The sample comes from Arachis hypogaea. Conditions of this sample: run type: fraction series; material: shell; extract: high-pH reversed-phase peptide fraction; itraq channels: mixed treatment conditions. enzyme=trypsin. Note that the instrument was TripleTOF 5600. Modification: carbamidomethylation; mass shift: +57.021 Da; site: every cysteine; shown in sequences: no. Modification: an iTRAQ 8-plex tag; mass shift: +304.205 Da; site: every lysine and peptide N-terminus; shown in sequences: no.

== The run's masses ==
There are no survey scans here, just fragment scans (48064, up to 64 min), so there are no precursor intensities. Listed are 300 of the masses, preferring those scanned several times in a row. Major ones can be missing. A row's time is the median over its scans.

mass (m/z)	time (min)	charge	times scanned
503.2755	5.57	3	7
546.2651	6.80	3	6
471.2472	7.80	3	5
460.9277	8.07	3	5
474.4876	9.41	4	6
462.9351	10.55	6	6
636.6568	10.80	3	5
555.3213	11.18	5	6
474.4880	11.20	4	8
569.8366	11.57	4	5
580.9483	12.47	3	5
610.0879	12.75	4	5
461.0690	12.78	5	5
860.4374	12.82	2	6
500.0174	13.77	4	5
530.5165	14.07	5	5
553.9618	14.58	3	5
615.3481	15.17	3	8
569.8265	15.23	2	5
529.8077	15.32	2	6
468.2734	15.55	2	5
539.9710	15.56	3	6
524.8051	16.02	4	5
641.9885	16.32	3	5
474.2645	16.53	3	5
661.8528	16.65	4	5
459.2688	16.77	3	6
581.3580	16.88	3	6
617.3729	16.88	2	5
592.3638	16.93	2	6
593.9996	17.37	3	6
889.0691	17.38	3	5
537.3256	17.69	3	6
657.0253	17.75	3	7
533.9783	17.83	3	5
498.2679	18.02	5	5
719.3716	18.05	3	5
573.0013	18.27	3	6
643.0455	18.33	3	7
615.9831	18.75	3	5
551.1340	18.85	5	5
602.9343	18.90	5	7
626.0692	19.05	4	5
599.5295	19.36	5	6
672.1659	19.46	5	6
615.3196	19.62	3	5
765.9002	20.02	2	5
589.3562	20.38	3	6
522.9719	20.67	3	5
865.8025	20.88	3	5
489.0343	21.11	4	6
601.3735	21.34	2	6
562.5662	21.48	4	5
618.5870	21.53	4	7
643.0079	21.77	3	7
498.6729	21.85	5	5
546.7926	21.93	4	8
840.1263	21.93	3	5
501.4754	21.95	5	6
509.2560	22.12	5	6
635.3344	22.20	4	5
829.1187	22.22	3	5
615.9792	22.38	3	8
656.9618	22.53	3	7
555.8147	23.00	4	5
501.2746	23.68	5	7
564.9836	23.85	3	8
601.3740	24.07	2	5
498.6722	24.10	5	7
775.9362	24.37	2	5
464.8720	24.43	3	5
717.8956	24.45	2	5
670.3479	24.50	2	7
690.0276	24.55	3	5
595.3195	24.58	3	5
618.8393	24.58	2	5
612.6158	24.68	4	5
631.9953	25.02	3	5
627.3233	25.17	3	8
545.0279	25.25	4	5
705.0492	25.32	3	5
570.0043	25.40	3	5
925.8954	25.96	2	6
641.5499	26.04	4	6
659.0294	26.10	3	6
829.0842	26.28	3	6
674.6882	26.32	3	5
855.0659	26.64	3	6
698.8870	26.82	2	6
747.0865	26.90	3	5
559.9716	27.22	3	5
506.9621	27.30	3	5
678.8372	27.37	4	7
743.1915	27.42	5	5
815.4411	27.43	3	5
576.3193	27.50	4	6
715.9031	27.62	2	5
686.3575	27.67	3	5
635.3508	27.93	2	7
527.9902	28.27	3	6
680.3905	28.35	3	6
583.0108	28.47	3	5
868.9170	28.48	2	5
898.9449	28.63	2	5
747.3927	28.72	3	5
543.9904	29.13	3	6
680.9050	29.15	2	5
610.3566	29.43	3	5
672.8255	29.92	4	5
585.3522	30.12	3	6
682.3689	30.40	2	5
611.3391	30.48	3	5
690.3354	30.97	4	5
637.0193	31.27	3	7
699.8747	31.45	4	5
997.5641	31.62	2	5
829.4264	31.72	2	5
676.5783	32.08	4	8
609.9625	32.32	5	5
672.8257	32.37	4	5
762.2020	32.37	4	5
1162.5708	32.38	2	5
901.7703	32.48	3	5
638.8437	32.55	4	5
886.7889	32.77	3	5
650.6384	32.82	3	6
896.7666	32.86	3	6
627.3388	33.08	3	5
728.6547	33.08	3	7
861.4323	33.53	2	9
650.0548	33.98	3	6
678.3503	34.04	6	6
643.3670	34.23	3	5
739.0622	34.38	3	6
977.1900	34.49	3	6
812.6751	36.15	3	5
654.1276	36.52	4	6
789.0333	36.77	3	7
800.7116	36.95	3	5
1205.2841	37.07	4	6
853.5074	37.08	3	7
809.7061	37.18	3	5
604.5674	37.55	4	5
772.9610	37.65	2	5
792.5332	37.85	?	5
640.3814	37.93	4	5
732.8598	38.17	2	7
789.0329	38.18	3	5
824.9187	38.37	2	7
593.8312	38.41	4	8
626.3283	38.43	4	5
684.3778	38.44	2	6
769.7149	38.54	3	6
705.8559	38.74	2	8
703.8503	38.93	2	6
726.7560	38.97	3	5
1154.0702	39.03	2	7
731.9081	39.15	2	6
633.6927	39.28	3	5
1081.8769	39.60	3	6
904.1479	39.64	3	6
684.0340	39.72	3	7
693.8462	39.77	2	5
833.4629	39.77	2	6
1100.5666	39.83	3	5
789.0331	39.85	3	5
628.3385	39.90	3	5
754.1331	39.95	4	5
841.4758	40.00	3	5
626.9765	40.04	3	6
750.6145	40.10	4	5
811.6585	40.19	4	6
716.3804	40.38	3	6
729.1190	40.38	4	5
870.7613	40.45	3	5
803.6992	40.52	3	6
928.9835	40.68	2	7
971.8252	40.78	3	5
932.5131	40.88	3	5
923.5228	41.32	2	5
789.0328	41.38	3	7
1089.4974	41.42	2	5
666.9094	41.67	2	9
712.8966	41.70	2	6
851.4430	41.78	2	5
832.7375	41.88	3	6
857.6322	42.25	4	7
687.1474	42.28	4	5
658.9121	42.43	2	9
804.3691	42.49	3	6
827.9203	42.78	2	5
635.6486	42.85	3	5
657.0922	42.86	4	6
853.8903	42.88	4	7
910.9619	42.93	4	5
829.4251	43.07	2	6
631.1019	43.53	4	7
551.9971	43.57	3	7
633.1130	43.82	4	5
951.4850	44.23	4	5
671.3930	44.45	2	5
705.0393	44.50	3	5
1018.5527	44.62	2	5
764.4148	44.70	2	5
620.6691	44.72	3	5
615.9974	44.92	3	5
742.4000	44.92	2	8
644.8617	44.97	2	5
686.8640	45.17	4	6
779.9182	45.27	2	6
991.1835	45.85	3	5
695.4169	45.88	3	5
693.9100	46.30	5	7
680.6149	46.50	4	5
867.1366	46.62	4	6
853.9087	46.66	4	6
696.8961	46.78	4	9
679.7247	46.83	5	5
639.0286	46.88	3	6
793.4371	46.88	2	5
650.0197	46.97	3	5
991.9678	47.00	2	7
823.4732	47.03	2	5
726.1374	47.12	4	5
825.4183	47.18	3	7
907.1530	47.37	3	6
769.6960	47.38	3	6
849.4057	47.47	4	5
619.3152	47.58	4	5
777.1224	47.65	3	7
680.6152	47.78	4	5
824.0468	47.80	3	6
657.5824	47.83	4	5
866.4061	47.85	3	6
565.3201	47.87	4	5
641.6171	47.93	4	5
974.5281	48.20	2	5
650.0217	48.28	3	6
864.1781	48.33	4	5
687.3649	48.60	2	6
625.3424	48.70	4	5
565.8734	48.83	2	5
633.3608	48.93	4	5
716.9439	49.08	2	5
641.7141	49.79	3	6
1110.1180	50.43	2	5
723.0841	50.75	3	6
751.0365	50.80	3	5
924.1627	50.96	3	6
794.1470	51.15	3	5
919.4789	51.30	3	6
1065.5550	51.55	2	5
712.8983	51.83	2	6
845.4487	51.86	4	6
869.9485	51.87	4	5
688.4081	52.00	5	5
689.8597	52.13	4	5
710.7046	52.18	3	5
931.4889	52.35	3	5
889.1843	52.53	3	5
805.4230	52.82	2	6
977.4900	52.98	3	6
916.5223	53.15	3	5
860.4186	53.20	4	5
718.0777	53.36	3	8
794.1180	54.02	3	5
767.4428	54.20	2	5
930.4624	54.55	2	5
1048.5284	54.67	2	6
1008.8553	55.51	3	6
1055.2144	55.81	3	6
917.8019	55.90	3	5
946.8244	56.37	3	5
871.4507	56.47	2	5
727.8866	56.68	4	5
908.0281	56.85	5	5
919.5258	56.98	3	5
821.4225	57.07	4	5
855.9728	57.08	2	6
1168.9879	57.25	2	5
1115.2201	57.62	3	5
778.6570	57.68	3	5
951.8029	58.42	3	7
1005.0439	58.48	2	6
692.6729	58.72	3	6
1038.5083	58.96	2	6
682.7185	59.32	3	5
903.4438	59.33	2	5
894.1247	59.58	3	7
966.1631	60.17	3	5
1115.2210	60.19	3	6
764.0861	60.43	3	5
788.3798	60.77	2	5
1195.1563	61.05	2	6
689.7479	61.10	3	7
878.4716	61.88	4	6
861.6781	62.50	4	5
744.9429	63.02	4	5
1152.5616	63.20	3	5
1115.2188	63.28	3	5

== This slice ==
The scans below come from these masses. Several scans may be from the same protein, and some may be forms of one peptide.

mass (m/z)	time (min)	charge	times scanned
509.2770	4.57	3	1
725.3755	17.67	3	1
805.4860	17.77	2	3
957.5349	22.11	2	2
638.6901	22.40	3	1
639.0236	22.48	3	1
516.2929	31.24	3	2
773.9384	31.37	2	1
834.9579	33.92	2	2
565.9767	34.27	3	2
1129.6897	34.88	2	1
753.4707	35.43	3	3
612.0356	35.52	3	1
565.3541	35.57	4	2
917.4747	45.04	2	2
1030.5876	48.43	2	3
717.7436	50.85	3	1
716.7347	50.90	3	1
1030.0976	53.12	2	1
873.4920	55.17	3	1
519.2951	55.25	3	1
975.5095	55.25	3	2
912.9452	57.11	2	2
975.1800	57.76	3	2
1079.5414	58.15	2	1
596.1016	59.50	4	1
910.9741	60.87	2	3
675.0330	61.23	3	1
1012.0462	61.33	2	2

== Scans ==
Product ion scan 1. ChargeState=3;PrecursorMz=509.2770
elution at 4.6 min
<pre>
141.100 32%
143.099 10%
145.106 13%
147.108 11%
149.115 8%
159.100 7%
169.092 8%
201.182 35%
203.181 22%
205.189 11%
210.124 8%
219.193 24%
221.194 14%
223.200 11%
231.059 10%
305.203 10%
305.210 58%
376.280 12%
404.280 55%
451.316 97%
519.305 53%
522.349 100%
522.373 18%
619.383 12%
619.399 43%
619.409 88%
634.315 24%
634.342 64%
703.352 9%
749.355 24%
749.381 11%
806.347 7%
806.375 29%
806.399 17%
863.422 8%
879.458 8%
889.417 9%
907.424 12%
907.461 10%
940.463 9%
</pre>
Assigned peaks: none made
Putative peptide: unidentified

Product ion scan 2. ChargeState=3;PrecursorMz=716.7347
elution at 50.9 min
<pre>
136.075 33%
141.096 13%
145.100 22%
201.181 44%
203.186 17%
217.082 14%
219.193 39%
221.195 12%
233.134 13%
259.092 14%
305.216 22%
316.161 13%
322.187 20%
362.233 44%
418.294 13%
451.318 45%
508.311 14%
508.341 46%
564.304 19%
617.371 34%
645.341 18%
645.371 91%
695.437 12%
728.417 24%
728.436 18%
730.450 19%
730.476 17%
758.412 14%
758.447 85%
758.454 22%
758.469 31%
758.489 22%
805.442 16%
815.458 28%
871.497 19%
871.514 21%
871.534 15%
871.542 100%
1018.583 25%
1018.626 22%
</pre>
Assigned peaks:
* 451.318 = y1+
* 508.341 = y2+
* 728.417 = y4+
* 815.458 = y5+
* 362.233 = b1+
* 645.371 = b3+
* 758.447 = b4+
* 871.534 = b5+
* 1018.583 = b6+
* 617.371 = a3+
* 217.082 = SE internal
* 136.075 = Imm-Y
* 305.216 = intact tag
Putative peptide: GPWLLFVSESGYGK (confidence 0.99)

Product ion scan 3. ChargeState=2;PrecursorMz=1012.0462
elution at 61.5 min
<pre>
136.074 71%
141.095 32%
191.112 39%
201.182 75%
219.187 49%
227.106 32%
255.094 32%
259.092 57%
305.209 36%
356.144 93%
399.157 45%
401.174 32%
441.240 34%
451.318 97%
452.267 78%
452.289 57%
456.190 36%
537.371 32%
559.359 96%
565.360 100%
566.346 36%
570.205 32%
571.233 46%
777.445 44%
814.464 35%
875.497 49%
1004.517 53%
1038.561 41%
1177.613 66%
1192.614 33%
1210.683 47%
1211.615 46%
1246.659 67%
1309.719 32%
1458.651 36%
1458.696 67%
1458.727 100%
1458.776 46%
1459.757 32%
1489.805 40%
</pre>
Assigned peaks:
* 559.359 = y5+
* 1004.517 = y9+
* 1246.659 = y11+
* 1458.727 = y13+
* 452.289 = b1+
* 565.360 = b2+
* 777.445 = b4+
* 537.371 = a2+
Putative peptide: FLPDIEQMADLLASR (confidence 0.90)

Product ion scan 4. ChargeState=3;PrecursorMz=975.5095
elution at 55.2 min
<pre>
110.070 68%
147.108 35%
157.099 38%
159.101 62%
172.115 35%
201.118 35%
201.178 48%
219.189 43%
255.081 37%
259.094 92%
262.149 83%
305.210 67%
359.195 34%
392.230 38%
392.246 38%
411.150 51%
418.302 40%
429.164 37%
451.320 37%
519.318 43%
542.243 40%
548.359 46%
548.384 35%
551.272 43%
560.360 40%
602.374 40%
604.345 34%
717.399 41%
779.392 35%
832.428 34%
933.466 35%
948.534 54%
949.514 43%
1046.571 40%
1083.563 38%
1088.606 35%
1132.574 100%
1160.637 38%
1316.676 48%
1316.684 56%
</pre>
Assigned peaks:
* 1046.571 = y10+
* 1160.637 = y11+
* 948.534 = b7+
Putative peptide: GVVATTDVVEACTGVNIAVMVGGFPR picked at isotope +1 (confidence 0.40); or GVVATTDVVEACTGVN[Deamidated]IAVMVGGFPR (confidence 0.20); or NGGGACTHKLPRGNNISYPM[Oxidation]R (confidence 0.15)

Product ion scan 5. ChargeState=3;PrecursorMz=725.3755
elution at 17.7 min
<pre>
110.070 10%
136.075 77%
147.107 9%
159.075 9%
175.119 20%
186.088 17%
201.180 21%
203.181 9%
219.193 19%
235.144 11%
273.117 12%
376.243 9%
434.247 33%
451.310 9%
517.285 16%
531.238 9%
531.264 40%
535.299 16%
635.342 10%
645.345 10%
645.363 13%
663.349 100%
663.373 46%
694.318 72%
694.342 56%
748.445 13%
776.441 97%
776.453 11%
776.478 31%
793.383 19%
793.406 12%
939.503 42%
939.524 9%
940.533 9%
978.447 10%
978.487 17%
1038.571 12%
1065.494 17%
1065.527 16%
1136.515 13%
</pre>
Assigned peaks:
* 175.119 = y1+
* 531.264 = y5+
* 694.318 = y6+
* 793.406 = y7+
* 978.487 = y9+
* 1065.494 = y10+
* 1136.515 = y11+
* 434.247 = b1+
* 535.299 = b2+
* 663.373 = b3+
* 776.441 = b4+
* 939.503 = b5+
* 1038.571 = b6+
* 517.285 = b2-H2O+
* 645.345 = b3-H2O+
* 748.445 = a4+
* 159.075 = AS internal
* 186.088 = GQ internal
* 273.117 = SGQ internal
* 136.075 = Imm-Y
Putative peptide: ETQIYVASGQVYGGQNR (confidence 0.99)

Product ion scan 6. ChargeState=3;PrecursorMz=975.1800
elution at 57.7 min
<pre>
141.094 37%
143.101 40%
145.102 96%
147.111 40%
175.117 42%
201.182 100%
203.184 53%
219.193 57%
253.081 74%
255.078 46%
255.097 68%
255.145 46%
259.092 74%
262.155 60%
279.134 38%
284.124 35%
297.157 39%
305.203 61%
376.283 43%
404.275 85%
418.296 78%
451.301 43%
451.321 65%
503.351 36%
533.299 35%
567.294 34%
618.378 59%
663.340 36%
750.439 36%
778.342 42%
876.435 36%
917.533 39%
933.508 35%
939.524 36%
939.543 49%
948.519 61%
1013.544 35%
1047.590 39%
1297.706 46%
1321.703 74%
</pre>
Assigned peaks:
* 175.117 = y1+
* 933.508 = y9+
* 948.519 = b7+
* 1047.590 = b8+
* 255.145 = y2-NH3+
Putative peptide: GVVATTDVVEACTGVNIAVMVGGFPR (confidence 0.60)

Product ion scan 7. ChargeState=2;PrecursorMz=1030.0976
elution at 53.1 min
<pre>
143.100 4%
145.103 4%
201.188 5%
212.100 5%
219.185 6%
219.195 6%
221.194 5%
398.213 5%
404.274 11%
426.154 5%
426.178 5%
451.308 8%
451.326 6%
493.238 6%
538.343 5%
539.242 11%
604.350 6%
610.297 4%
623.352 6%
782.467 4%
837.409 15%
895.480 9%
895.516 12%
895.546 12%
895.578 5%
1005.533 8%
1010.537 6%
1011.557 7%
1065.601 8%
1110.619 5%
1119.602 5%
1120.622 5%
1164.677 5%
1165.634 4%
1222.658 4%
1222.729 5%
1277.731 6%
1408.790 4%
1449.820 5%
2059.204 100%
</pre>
Assigned peaks:
* 451.326 = y1+
* 538.343 = y2+
* 782.467 = y4+
* 895.546 = y5+
* 404.274 = b1+
* 604.350 = b3+
* 1065.601 = b7+
* 1164.677 = b8+
* 1277.731 = b9+
* 1408.790 = b10+
Putative peptide: VAENSFIVIMLSK (confidence 0.99)

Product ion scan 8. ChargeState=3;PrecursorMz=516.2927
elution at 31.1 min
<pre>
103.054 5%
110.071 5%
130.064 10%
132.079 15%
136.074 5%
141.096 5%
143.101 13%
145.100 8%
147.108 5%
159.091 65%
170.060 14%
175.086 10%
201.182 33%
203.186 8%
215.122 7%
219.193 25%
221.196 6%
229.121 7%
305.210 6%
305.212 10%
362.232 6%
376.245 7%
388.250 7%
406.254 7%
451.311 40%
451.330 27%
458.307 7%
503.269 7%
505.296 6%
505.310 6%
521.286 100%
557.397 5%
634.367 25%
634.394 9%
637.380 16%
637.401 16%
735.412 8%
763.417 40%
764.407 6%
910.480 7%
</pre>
Assigned peaks:
* 451.311 = y1+
* 637.401 = y2+
* 406.254 = b1+
* 521.286 = b2+
* 634.367 = b3+
* 763.417 = b4+
* 910.480 = b5+
* 505.296 = y5-NH3++
* 503.269 = b2-H2O+
* 735.412 = a4+
* 159.091 = Imm-W
* 305.212 = intact tag
Putative peptide: TDLEFWK (confidence 0.99)

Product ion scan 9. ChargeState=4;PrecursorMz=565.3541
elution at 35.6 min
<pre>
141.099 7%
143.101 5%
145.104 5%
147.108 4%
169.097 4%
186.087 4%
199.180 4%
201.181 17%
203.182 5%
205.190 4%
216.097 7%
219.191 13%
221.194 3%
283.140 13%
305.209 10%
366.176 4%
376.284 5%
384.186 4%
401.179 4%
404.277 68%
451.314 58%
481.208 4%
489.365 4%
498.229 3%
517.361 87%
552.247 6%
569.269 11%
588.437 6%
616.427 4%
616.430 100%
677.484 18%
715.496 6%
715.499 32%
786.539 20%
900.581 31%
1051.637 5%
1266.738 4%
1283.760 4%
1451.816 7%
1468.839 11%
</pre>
Assigned peaks:
* 451.314 = y1+
* 677.484 = y3+
* 404.277 = b1+
* 517.361 = b2+
* 616.430 = b3+
* 715.499 = b4+
* 786.539 = b5+
* 900.581 = b6+
* 1283.760 = b10+
* 1468.839 = b12+
* 1051.637 = b8-NH3+
* 1266.738 = b10-NH3+
* 1451.816 = b12-NH3+
* 376.284 = a1+
* 489.365 = a2+
* 588.437 = a3+
* 169.097 = PA internal
* 186.087 = AN internal
* 216.097 = NT internal
* 283.140 = ANP internal
* 384.186 = PANT internal
* 401.179 = ANTN internal
* 498.229 = PANTN internal
* 569.269 = PANTNA internal
* 305.209 = intact tag
Putative peptide: VLVVANPANTNALILK (confidence 0.99)

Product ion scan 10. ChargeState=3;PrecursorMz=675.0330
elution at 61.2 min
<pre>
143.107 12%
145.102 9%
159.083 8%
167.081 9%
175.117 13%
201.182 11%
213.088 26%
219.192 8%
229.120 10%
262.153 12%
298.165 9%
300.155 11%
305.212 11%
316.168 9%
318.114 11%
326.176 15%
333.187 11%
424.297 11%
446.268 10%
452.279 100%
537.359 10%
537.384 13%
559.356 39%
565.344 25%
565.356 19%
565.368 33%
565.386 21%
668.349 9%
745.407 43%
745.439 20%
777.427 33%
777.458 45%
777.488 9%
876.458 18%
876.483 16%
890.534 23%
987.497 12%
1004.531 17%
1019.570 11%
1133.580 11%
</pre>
Same neutral mass as scan 3, in a different charge state and at about the same time. The peaks in common include scan 3's b1+, b2+, b4+, y5+ and y9+.
Assigned peaks:
* 175.117 = y1+
* 262.153 = y2+
* 333.187 = y3+
* 446.268 = y4+
* 559.356 = y5+
* 745.407 = y7+
* 876.458 = y8+
* 1004.531 = y9+
* 1133.580 = y10+
* 452.279 = b1+
* 565.368 = b2+
* 777.458 = b4+
* 890.534 = b5+
* 1019.570 = b6+
* 987.497 = y9-NH3+
* 213.088 = PD internal
* 229.120 = DI internal
* 300.155 = ADL internal
* 318.114 = MAD internal
* 305.212 = intact tag
Putative peptide: FLPDIEQMADLLASR (confidence 0.99)

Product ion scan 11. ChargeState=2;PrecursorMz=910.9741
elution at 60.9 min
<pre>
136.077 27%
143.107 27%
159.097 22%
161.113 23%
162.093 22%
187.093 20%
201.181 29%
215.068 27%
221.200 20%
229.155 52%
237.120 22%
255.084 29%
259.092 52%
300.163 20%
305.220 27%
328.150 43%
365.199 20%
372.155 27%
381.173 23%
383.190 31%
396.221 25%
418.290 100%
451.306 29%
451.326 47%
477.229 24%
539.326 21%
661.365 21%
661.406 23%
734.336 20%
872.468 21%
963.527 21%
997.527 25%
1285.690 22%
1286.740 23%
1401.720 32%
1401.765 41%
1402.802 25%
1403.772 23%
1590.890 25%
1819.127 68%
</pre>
Assigned peaks: none made
Putative peptide: unassigned

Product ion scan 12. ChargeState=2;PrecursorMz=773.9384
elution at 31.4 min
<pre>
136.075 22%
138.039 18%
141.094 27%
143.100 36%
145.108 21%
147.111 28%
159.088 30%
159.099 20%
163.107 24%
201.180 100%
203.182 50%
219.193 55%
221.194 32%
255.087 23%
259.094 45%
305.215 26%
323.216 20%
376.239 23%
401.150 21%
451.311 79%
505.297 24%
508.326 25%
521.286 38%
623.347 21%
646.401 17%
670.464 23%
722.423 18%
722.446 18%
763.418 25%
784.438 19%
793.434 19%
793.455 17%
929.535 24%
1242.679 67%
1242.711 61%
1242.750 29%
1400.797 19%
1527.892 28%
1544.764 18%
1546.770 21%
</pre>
The same neutral mass as scan 8, in a different charge state and at about the same time. Recurring here: scan 8's b2+, b4+ and y1+.
Assigned peaks:
* 451.311 = y1+
* 521.286 = b2+
* 763.418 = b4+
* 305.215 = intact tag
Putative peptide: TDLEFWK (confidence 0.90)

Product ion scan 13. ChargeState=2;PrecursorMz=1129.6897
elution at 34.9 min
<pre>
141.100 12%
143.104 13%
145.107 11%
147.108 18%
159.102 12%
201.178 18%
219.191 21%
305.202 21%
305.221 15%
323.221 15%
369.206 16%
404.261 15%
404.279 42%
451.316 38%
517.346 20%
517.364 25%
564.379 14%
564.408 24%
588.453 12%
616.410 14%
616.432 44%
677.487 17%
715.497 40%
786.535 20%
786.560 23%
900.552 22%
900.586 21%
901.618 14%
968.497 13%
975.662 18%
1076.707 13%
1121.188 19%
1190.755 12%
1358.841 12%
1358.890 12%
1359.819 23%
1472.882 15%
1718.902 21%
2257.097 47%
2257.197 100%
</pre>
Same neutral mass as scan 9, in a different charge state. The peaks in common include that scan's b1+, b2+, b3+, b4+, b5+, b6+, y1+ and y3+.
Assigned peaks:
* 451.316 = y1+
* 564.408 = y2+
* 677.487 = y3+
* 975.662 = y6+
* 1076.707 = y7+
* 1190.755 = y8+
* 1358.841 = y10+
* 1472.882 = y11+
* 404.279 = b1+
* 517.364 = b2+
* 616.432 = b3+
* 715.497 = b4+
* 786.535 = b5+
* 900.586 = b6+
* 1121.188 = prec-NH3++
Putative peptide: VLVVANPANTNALILK (confidence 0.90)

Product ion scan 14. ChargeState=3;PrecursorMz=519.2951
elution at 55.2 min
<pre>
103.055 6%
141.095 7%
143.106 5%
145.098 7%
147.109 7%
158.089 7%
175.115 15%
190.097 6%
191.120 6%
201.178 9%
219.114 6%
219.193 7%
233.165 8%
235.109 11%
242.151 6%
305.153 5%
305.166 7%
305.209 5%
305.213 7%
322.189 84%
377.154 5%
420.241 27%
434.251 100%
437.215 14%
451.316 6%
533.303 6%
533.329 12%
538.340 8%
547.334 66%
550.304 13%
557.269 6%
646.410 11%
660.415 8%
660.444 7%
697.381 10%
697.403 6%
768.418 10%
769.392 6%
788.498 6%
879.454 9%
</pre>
Assigned peaks:
* 322.189 = y2+
* 437.215 = y3+
* 219.114 = y3++
* 550.304 = y4+
* 768.418 = y6+
* 434.251 = b1+
* 547.334 = b2+
* 660.415 = b3+
* 305.166 = y2-NH3+
* 242.151 = LQ internal
* 305.213 = intact tag
Putative peptide: ELLQAFIDFR (confidence 0.99)

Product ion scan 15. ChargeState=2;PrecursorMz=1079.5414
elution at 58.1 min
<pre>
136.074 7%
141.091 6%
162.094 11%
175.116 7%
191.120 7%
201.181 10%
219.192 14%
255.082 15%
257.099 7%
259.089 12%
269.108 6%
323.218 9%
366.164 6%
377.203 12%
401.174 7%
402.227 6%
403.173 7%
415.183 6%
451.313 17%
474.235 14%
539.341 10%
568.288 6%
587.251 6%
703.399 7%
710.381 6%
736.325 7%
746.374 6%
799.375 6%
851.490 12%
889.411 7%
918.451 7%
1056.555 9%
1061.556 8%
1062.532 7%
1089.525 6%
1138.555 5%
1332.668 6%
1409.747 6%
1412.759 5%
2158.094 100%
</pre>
Assigned peaks: none made
Putative peptide: unidentified

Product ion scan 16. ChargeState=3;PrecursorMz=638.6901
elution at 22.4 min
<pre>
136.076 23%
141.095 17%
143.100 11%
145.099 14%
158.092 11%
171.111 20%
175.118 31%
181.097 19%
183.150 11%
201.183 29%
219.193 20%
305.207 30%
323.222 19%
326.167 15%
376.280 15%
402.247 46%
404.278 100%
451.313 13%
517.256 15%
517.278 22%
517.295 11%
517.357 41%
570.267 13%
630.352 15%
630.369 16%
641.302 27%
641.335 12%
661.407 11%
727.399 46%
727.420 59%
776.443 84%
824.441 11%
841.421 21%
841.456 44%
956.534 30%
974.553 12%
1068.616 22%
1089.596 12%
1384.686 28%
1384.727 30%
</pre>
Assigned peaks:
* 175.118 = y1+
* 402.247 = y3+
* 517.278 = y4+
* 630.352 = y5+
* 727.420 = y6+
* 841.456 = y7+
* 404.278 = b1+
* 517.357 = b2+
* 661.407 = b4+
* 776.443 = b5+
* 974.553 = b7+
* 158.092 = y1-NH3+
* 824.441 = y7-NH3+
* 956.534 = b7-H2O+
* 376.280 = a1+
* 171.111 = IG internal
* 326.167 = PID internal
Putative peptide: VIGSDPTVNPIDVQR (confidence 0.99)

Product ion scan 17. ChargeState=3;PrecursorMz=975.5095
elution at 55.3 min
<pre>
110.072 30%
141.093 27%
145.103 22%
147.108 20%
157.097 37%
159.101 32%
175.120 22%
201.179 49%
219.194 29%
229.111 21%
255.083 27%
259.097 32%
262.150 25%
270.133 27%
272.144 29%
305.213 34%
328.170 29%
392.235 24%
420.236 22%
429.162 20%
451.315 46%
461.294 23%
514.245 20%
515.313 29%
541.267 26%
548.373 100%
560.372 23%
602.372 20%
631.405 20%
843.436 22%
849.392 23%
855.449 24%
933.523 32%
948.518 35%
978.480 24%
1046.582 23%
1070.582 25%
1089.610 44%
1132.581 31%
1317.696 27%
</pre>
Assigned peaks:
* 175.120 = y1+
* 1046.582 = y10+
* 1317.696 = y13+
* 461.294 = b2+
* 560.372 = b3+
* 631.405 = b4+
* 948.518 = b7+
* 305.213 = intact tag
Putative peptide: GVVATTDVVEACTGVN[Deamidated]IAVMVGGFPR (confidence 0.30)

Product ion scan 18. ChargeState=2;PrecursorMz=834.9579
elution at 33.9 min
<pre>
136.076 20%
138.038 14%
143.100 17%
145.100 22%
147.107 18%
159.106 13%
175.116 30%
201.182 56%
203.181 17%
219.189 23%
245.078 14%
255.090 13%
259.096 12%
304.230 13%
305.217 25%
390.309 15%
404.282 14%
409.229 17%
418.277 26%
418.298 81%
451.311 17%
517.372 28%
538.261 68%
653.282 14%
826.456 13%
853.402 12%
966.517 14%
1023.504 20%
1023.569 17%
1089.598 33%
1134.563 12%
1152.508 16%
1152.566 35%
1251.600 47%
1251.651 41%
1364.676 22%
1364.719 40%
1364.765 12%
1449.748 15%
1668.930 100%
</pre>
Assigned peaks:
* 175.116 = y1+
* 538.261 = y4+
* 653.282 = y5+
* 853.402 = y7+
* 1023.504 = y9+
* 1152.566 = y10+
* 1251.600 = y11+
* 418.298 = b1+
* 517.372 = b2+
* 1134.563 = y10-H2O+
* 390.309 = a1+
* 826.456 = prec-NH3++
Putative peptide: IVQ[Deamidated]GLSIDEFSR (confidence 0.98)

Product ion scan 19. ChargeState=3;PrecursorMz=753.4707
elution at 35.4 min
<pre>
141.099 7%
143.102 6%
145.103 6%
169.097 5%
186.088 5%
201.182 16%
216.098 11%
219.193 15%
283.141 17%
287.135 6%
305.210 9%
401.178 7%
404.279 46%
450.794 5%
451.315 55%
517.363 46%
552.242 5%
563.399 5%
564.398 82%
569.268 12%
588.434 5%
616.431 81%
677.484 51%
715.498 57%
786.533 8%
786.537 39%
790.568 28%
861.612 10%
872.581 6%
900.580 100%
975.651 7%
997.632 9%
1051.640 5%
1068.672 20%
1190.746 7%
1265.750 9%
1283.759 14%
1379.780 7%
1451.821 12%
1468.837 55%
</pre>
Same neutral mass as scan 9, at another charge and at about the same time. The peaks in common include scan 9's b3+, b4+, b5+, b6+, b10+, b12+, y1+ and y3+.
Assigned peaks:
* 451.315 = y1+
* 564.398 = y2+
* 677.484 = y3+
* 790.568 = y4+
* 861.612 = y5+
* 975.651 = y6+
* 1190.746 = y8+
* 404.279 = b1+
* 517.363 = b2+
* 616.431 = b3+
* 715.498 = b4+
* 786.537 = b5+
* 900.580 = b6+
* 997.632 = b7+
* 1068.672 = b8+
* 1283.759 = b10+
* 1468.837 = b12+
* 1051.640 = b8-NH3+
* 1265.750 = b10-H2O+
* 1379.780 = b11-H2O+
* 1451.821 = b12-NH3+
* 588.434 = a3+
* 872.581 = a6+
* 169.097 = PA internal
* 186.088 = AN internal
* 216.098 = NT internal
* 283.141 = ANP internal
* 287.135 = ANT internal
* 401.178 = ANTN internal
* 569.268 = PANTNA internal
* 305.210 = intact tag
Putative peptide: VLVVANPANTNALILK (confidence 0.99)

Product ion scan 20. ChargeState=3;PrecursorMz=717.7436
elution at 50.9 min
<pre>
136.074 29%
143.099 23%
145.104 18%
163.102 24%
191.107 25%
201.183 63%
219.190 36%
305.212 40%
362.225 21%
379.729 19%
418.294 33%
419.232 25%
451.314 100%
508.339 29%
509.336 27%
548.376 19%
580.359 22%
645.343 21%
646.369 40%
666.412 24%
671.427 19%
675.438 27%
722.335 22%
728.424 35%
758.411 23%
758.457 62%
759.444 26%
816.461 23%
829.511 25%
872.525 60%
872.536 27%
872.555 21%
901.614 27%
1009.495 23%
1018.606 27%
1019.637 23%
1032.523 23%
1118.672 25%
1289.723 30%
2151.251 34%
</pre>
Assigned peaks:
* 451.314 = y1+
* 508.339 = y2+
* 728.424 = y4+
* 758.457 = b4+
* 1018.606 = b6+
* 136.074 = Imm-Y
* 305.212 = intact tag
Putative peptide: GPWLLFVSESGYGK picked at isotope +3 (confidence 0.75)

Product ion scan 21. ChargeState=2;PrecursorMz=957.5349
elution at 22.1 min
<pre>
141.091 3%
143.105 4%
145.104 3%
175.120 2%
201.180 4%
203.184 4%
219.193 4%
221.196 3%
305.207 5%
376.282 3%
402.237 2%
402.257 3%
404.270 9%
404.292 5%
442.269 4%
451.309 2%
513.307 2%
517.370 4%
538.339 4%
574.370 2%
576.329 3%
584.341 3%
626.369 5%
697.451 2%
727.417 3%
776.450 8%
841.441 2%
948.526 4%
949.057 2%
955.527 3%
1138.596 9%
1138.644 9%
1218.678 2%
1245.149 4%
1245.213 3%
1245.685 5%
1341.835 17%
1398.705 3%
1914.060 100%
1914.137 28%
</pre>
The same neutral mass as scan 16, in a different charge state and at about the same time. The peaks in common include scan 16's b5+, y1+ and y6+.
Assigned peaks:
* 175.120 = y1+
* 727.417 = y6+
* 517.370 = b2+
* 776.450 = b5+
Putative peptide: VIGSDPTVNPIDVQR (confidence 0.90)

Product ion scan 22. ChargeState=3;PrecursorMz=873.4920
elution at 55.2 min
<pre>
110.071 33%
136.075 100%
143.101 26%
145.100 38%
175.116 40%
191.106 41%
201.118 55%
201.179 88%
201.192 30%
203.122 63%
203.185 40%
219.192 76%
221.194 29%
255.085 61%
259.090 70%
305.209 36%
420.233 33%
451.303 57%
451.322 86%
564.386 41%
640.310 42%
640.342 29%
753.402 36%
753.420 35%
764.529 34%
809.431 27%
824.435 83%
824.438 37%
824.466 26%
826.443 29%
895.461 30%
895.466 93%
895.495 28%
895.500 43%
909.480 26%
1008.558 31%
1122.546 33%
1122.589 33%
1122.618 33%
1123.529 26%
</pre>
Assigned peaks: none made
Putative peptide: unassigned

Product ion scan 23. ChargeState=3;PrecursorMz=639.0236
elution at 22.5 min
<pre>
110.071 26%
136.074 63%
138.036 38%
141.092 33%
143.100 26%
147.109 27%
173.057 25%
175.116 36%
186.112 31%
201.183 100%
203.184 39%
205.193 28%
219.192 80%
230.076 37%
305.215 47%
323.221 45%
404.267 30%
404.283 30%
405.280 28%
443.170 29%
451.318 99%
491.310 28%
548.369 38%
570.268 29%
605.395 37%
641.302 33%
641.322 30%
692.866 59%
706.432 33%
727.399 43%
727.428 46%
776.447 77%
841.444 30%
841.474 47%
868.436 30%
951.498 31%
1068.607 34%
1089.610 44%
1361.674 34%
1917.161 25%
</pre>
Assigned peaks:
* 175.116 = y1+
* 727.399 = y6+
* 841.444 = y7+
* 404.283 = b1+
* 776.447 = b5+
Putative peptide: VIGSDPTVNPIDVQR picked at isotope +1 (confidence 0.85)

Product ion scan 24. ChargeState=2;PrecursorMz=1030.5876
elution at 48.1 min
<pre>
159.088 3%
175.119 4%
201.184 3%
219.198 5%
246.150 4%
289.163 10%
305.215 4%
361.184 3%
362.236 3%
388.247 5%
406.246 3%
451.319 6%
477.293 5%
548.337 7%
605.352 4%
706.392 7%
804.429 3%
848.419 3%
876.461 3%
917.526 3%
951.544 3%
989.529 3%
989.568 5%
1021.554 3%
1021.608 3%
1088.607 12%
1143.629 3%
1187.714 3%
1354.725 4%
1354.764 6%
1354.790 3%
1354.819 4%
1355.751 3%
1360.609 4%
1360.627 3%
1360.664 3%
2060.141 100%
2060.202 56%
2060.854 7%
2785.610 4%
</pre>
Assigned peaks:
* 175.119 = y1+
* 289.163 = y3+
* 804.429 = y8+
* 1354.764 = y13+
* 477.293 = b2+
* 548.337 = b3+
* 605.352 = b4+
* 706.392 = b5+
* 305.215 = intact tag
Putative peptide: TAAGTPLVQILSLSDGGR (confidence 0.90)

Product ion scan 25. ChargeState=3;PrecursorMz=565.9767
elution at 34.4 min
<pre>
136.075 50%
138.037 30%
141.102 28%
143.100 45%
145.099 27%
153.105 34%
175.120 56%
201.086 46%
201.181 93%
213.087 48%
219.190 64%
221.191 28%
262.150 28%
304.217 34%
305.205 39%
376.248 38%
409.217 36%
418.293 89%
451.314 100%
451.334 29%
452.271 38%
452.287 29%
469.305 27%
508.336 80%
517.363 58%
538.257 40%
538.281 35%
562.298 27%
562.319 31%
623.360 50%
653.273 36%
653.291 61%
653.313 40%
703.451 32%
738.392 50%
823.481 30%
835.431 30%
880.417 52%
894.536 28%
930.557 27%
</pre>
Assigned peaks:
* 175.120 = y1+
* 262.150 = y2+
* 409.217 = y3+
* 538.257 = y4+
* 653.291 = y5+
* 880.417 = y7+
* 418.293 = b1+
* 517.363 = b2+
* 930.557 = b6+
Putative peptide: IVQ[Deamidated]GLNIDEFSR (confidence 0.80); or IVQGLN[Deamidated]IDEFSR (confidence 0.10)

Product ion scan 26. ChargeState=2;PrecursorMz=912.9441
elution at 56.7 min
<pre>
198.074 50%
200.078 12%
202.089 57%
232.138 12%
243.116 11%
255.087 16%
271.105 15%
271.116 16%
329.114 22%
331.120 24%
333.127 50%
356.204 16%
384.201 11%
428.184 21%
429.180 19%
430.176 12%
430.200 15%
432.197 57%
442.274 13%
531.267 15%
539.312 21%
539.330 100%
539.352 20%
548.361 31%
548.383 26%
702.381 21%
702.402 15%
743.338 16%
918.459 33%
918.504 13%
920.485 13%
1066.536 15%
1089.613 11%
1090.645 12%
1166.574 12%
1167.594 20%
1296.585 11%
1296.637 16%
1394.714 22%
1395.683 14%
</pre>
Assigned peaks: none made
Putative peptide: unidentified

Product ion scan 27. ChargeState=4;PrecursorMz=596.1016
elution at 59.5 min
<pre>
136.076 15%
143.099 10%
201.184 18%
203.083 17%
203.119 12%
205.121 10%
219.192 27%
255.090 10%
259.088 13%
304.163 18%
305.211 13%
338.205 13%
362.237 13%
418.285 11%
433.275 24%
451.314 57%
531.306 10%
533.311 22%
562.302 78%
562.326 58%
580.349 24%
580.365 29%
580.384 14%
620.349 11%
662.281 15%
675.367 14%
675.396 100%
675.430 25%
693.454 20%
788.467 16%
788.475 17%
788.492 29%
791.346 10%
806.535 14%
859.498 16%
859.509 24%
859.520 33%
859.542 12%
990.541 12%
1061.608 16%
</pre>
Assigned peaks:
* 451.314 = y1+
* 580.365 = y2+
* 693.454 = y3+
* 806.535 = y4+
* 362.237 = b1+
* 433.275 = b2+
* 562.326 = b3+
* 675.396 = b4+
* 788.475 = b5+
* 859.520 = b6+
* 990.541 = b7+
* 1061.608 = b8+
* 675.430 = y3-H2O+
* 788.467 = y12-H2O++
Putative peptide: GAEILAMAVVSTQLLEK (confidence 0.99)

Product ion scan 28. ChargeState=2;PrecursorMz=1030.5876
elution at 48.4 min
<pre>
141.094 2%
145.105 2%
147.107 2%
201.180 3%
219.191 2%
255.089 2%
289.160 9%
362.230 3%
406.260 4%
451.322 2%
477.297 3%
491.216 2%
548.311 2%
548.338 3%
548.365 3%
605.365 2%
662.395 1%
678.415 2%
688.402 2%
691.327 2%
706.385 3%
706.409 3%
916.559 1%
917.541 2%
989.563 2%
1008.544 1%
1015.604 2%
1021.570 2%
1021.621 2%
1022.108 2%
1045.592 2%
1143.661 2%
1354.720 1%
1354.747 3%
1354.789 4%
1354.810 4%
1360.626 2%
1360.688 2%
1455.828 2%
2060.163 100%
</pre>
Same precursor as scan 24 and at about the same time. Recurring here: scan 24's b2+, b3+, b4+, y3+ and y13+.
Assigned peaks:
* 289.160 = y3+
* 491.216 = y5+
* 691.327 = y7+
* 1354.789 = y13+
* 1455.828 = y14+
* 406.260 = b1+
* 477.297 = b2+
* 548.338 = b3+
* 605.365 = b4+
* 706.409 = b5+
* 916.559 = b7+
* 1015.604 = b8+
* 1143.661 = b9+
* 688.402 = b5-H2O+
* 1021.570 = prec-H2O++
* 2060.163 = prec+
Putative peptide: TAAGTPLVQILSLSDGGR (confidence 0.99)

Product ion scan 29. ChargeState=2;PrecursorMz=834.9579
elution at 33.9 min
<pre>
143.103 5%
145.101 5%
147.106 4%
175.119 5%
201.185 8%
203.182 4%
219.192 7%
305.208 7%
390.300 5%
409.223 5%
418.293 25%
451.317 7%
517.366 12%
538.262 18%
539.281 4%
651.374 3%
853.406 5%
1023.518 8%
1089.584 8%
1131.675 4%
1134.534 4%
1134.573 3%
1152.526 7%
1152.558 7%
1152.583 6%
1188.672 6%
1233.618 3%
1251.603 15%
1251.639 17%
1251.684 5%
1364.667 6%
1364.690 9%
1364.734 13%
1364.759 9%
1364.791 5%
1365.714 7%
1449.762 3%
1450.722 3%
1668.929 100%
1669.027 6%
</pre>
Same precursor as scan 18 and at about the same time. Recurring here: that scan's b1+, b2+, y1+, y4+, y7+, y9+ and y10+.
Assigned peaks:
* 175.119 = y1+
* 409.223 = y3+
* 538.262 = y4+
* 853.406 = y7+
* 1023.518 = y9+
* 1152.558 = y10+
* 1251.639 = y11+
* 418.293 = b1+
* 517.366 = b2+
* 1131.675 = b8+
* 1134.534 = y10-H2O+
* 1233.618 = y11-H2O+
* 390.300 = a1+
Putative peptide: IVQ[Deamidated]GLSIDEFSR (confidence 0.99)

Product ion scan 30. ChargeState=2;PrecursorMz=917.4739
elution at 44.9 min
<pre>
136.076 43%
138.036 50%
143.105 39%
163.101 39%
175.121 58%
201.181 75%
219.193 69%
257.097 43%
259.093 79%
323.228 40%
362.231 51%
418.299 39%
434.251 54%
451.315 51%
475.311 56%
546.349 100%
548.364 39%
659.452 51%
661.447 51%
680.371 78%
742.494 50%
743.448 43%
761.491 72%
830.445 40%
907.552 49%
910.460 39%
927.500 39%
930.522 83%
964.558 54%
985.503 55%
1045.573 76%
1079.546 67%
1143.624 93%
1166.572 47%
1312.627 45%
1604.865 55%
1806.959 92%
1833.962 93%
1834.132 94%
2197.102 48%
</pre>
Assigned peaks: none made
Putative peptide: no confident match

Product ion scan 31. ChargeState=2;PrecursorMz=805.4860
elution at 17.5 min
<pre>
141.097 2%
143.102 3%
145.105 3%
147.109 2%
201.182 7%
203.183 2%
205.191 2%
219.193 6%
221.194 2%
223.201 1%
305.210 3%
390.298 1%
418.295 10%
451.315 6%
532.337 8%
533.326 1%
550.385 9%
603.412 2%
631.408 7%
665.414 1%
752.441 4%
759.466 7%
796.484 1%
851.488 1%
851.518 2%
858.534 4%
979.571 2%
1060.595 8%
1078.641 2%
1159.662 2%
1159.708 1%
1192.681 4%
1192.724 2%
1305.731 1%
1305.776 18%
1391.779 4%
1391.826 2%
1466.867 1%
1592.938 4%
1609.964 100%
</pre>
Assigned peaks:
* 451.315 = y1+
* 550.385 = y2+
* 665.414 = y3+
* 752.441 = y4+
* 851.518 = y5+
* 979.571 = y6+
* 1078.641 = y7+
* 1192.681 = y8+
* 418.295 = b1+
* 532.337 = b2+
* 631.408 = b3+
* 759.466 = b4+
* 858.534 = b5+
* 1060.595 = b7+
* 1159.662 = b8+
* 390.298 = a1+
* 603.412 = a3+
* 796.484 = prec-H2O++
* 1609.964 = prec+
* 305.210 = intact tag
Putative peptide: LNVQVSDVK (confidence 0.99)

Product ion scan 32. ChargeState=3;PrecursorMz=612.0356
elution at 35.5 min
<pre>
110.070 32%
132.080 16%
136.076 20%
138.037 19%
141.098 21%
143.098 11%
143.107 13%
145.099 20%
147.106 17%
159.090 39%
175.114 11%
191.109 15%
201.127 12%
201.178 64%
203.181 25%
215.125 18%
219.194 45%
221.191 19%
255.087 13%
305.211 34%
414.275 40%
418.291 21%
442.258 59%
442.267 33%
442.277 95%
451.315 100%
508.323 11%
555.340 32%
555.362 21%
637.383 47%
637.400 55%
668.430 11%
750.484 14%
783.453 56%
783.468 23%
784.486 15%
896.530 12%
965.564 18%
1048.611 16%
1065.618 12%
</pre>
Assigned peaks:
* 451.315 = y1+
* 637.400 = y2+
* 750.484 = y3+
* 442.267 = b1+
* 555.362 = b2+
* 668.430 = b3+
* 783.468 = b4+
* 965.564 = b6-H2O+
* 414.275 = a1+
* 110.070 = Imm-H
* 159.090 = Imm-W
* 305.211 = intact tag
Putative peptide: HILDLSTLWK (confidence 0.99)

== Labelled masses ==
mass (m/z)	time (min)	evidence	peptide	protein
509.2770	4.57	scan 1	no label	-
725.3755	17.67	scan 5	ETQIYVASGQVYGGQNR	O-fucosyltransferase family protein (A0A444X0I2)
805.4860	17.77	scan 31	LNVQVSDVK	malate dehydrogenase (A0A444XPX7)
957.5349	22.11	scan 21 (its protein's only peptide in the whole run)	VIGSDPTVNPIDVQR	PB1 domain-containing protein (A0A444ZX26) (rests on one peptide)
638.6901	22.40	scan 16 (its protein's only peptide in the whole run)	VIGSDPTVNPIDVQR	PB1 domain-containing protein (A0A444ZX26) (rests on one peptide)
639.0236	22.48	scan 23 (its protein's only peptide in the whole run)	VIGSDPTVNPIDVQR picked at isotope +1	PB1 domain-containing protein (A0A444ZX26) (rests on one peptide)
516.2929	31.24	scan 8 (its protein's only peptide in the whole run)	TDLEFWK	Sugar phosphate transporter domain-containing protein (A0A445C3L2) (rests on one peptide)
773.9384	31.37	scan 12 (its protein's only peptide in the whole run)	TDLEFWK	Sugar phosphate transporter domain-containing protein (A0A445C3L2) (rests on one peptide)
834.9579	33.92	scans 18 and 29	IVQ[Deamidated]GLSIDEFSR	malate dehydrogenase (A0A444XPX7)
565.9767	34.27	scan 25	IVQ[Deamidated]GLNIDEFSR (site uncertain)	a variant or close relative of malate dehydrogenase (A0A444XPX7)
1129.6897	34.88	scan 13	VLVVANPANTNALILK	malate dehydrogenase (A0A444XPX7)
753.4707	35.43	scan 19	VLVVANPANTNALILK	malate dehydrogenase (A0A444XPX7)
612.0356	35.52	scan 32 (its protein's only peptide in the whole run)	HILDLSTLWK	NADH:ubiquinone reductase (non-electrogenic) (A0A445BX45) (rests on one peptide)
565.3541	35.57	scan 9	VLVVANPANTNALILK	malate dehydrogenase (A0A444XPX7)
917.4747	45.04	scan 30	no label	-
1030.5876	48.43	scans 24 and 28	TAAGTPLVQILSLSDGGR	DNA gyrase subunit A, chloroplastic/mitochondrial (A0A445B1K5)
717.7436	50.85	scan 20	GPWLLFVSESGYGK picked at isotope +3 (uncertain)	DNA gyrase subunit A, chloroplastic/mitochondrial (A0A445B1K5), if the peptide is right
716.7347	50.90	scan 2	GPWLLFVSESGYGK	DNA gyrase subunit A, chloroplastic/mitochondrial (A0A445B1K5)
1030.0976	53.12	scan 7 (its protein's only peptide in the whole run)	VAENSFIVIMLSK	Ubiquitin receptor RAD23 (A0A445BEN5) (rests on one peptide)
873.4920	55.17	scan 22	no label	-
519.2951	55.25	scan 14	ELLQAFIDFR	DNA gyrase subunit A, chloroplastic/mitochondrial (A0A445B1K5)
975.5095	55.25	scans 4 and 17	GVVATTDVVEACTGVNIAVMVGGFPR picked at isotope +1 (only a guess)	malate dehydrogenase (A0A444XPX7), if the peptide is right
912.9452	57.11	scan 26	no label	-
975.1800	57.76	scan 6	GVVATTDVVEACTGVNIAVMVGGFPR (uncertain)	malate dehydrogenase (A0A444XPX7), if the peptide is right
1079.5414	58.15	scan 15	no label	-
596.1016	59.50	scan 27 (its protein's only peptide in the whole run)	GAEILAMAVVSTQLLEK	Nucleoporin Nup133/Nup155-like N-terminal domain-containing protein (A0A445C2T7) (rests on one peptide)
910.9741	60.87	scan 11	no label	-
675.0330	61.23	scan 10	FLPDIEQMADLLASR	O-fucosyltransferase family protein (A0A444X0I2)
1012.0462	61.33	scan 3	FLPDIEQMADLLASR	O-fucosyltransferase family protein (A0A444X0I2)

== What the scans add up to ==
- Scans 2, 14, 24 and 28: 3 peptides of DNA gyrase subunit A, chloroplastic/mitochondrial (Ahy_A10g047099, A0A445B1K5). These scans cover residues 444-453, 675-692 and 824-837 of its 945 residues. Scan 20 may belong here too.
- Scans 3, 5 and 10: 2 peptides of O-fucosyltransferase family protein (Ahy_B10g101833, A0A444X0I2). These scans cover residues 309-323 and 413-429 of its 559 residues.
- Scans 9, 13, 18, 19, 25, 29 and 31: 4 peptides of malate dehydrogenase (Ahy_B09g097821, A0A444XPX7) or of its close relatives. Scans 4, 6 and 17 may belong here too.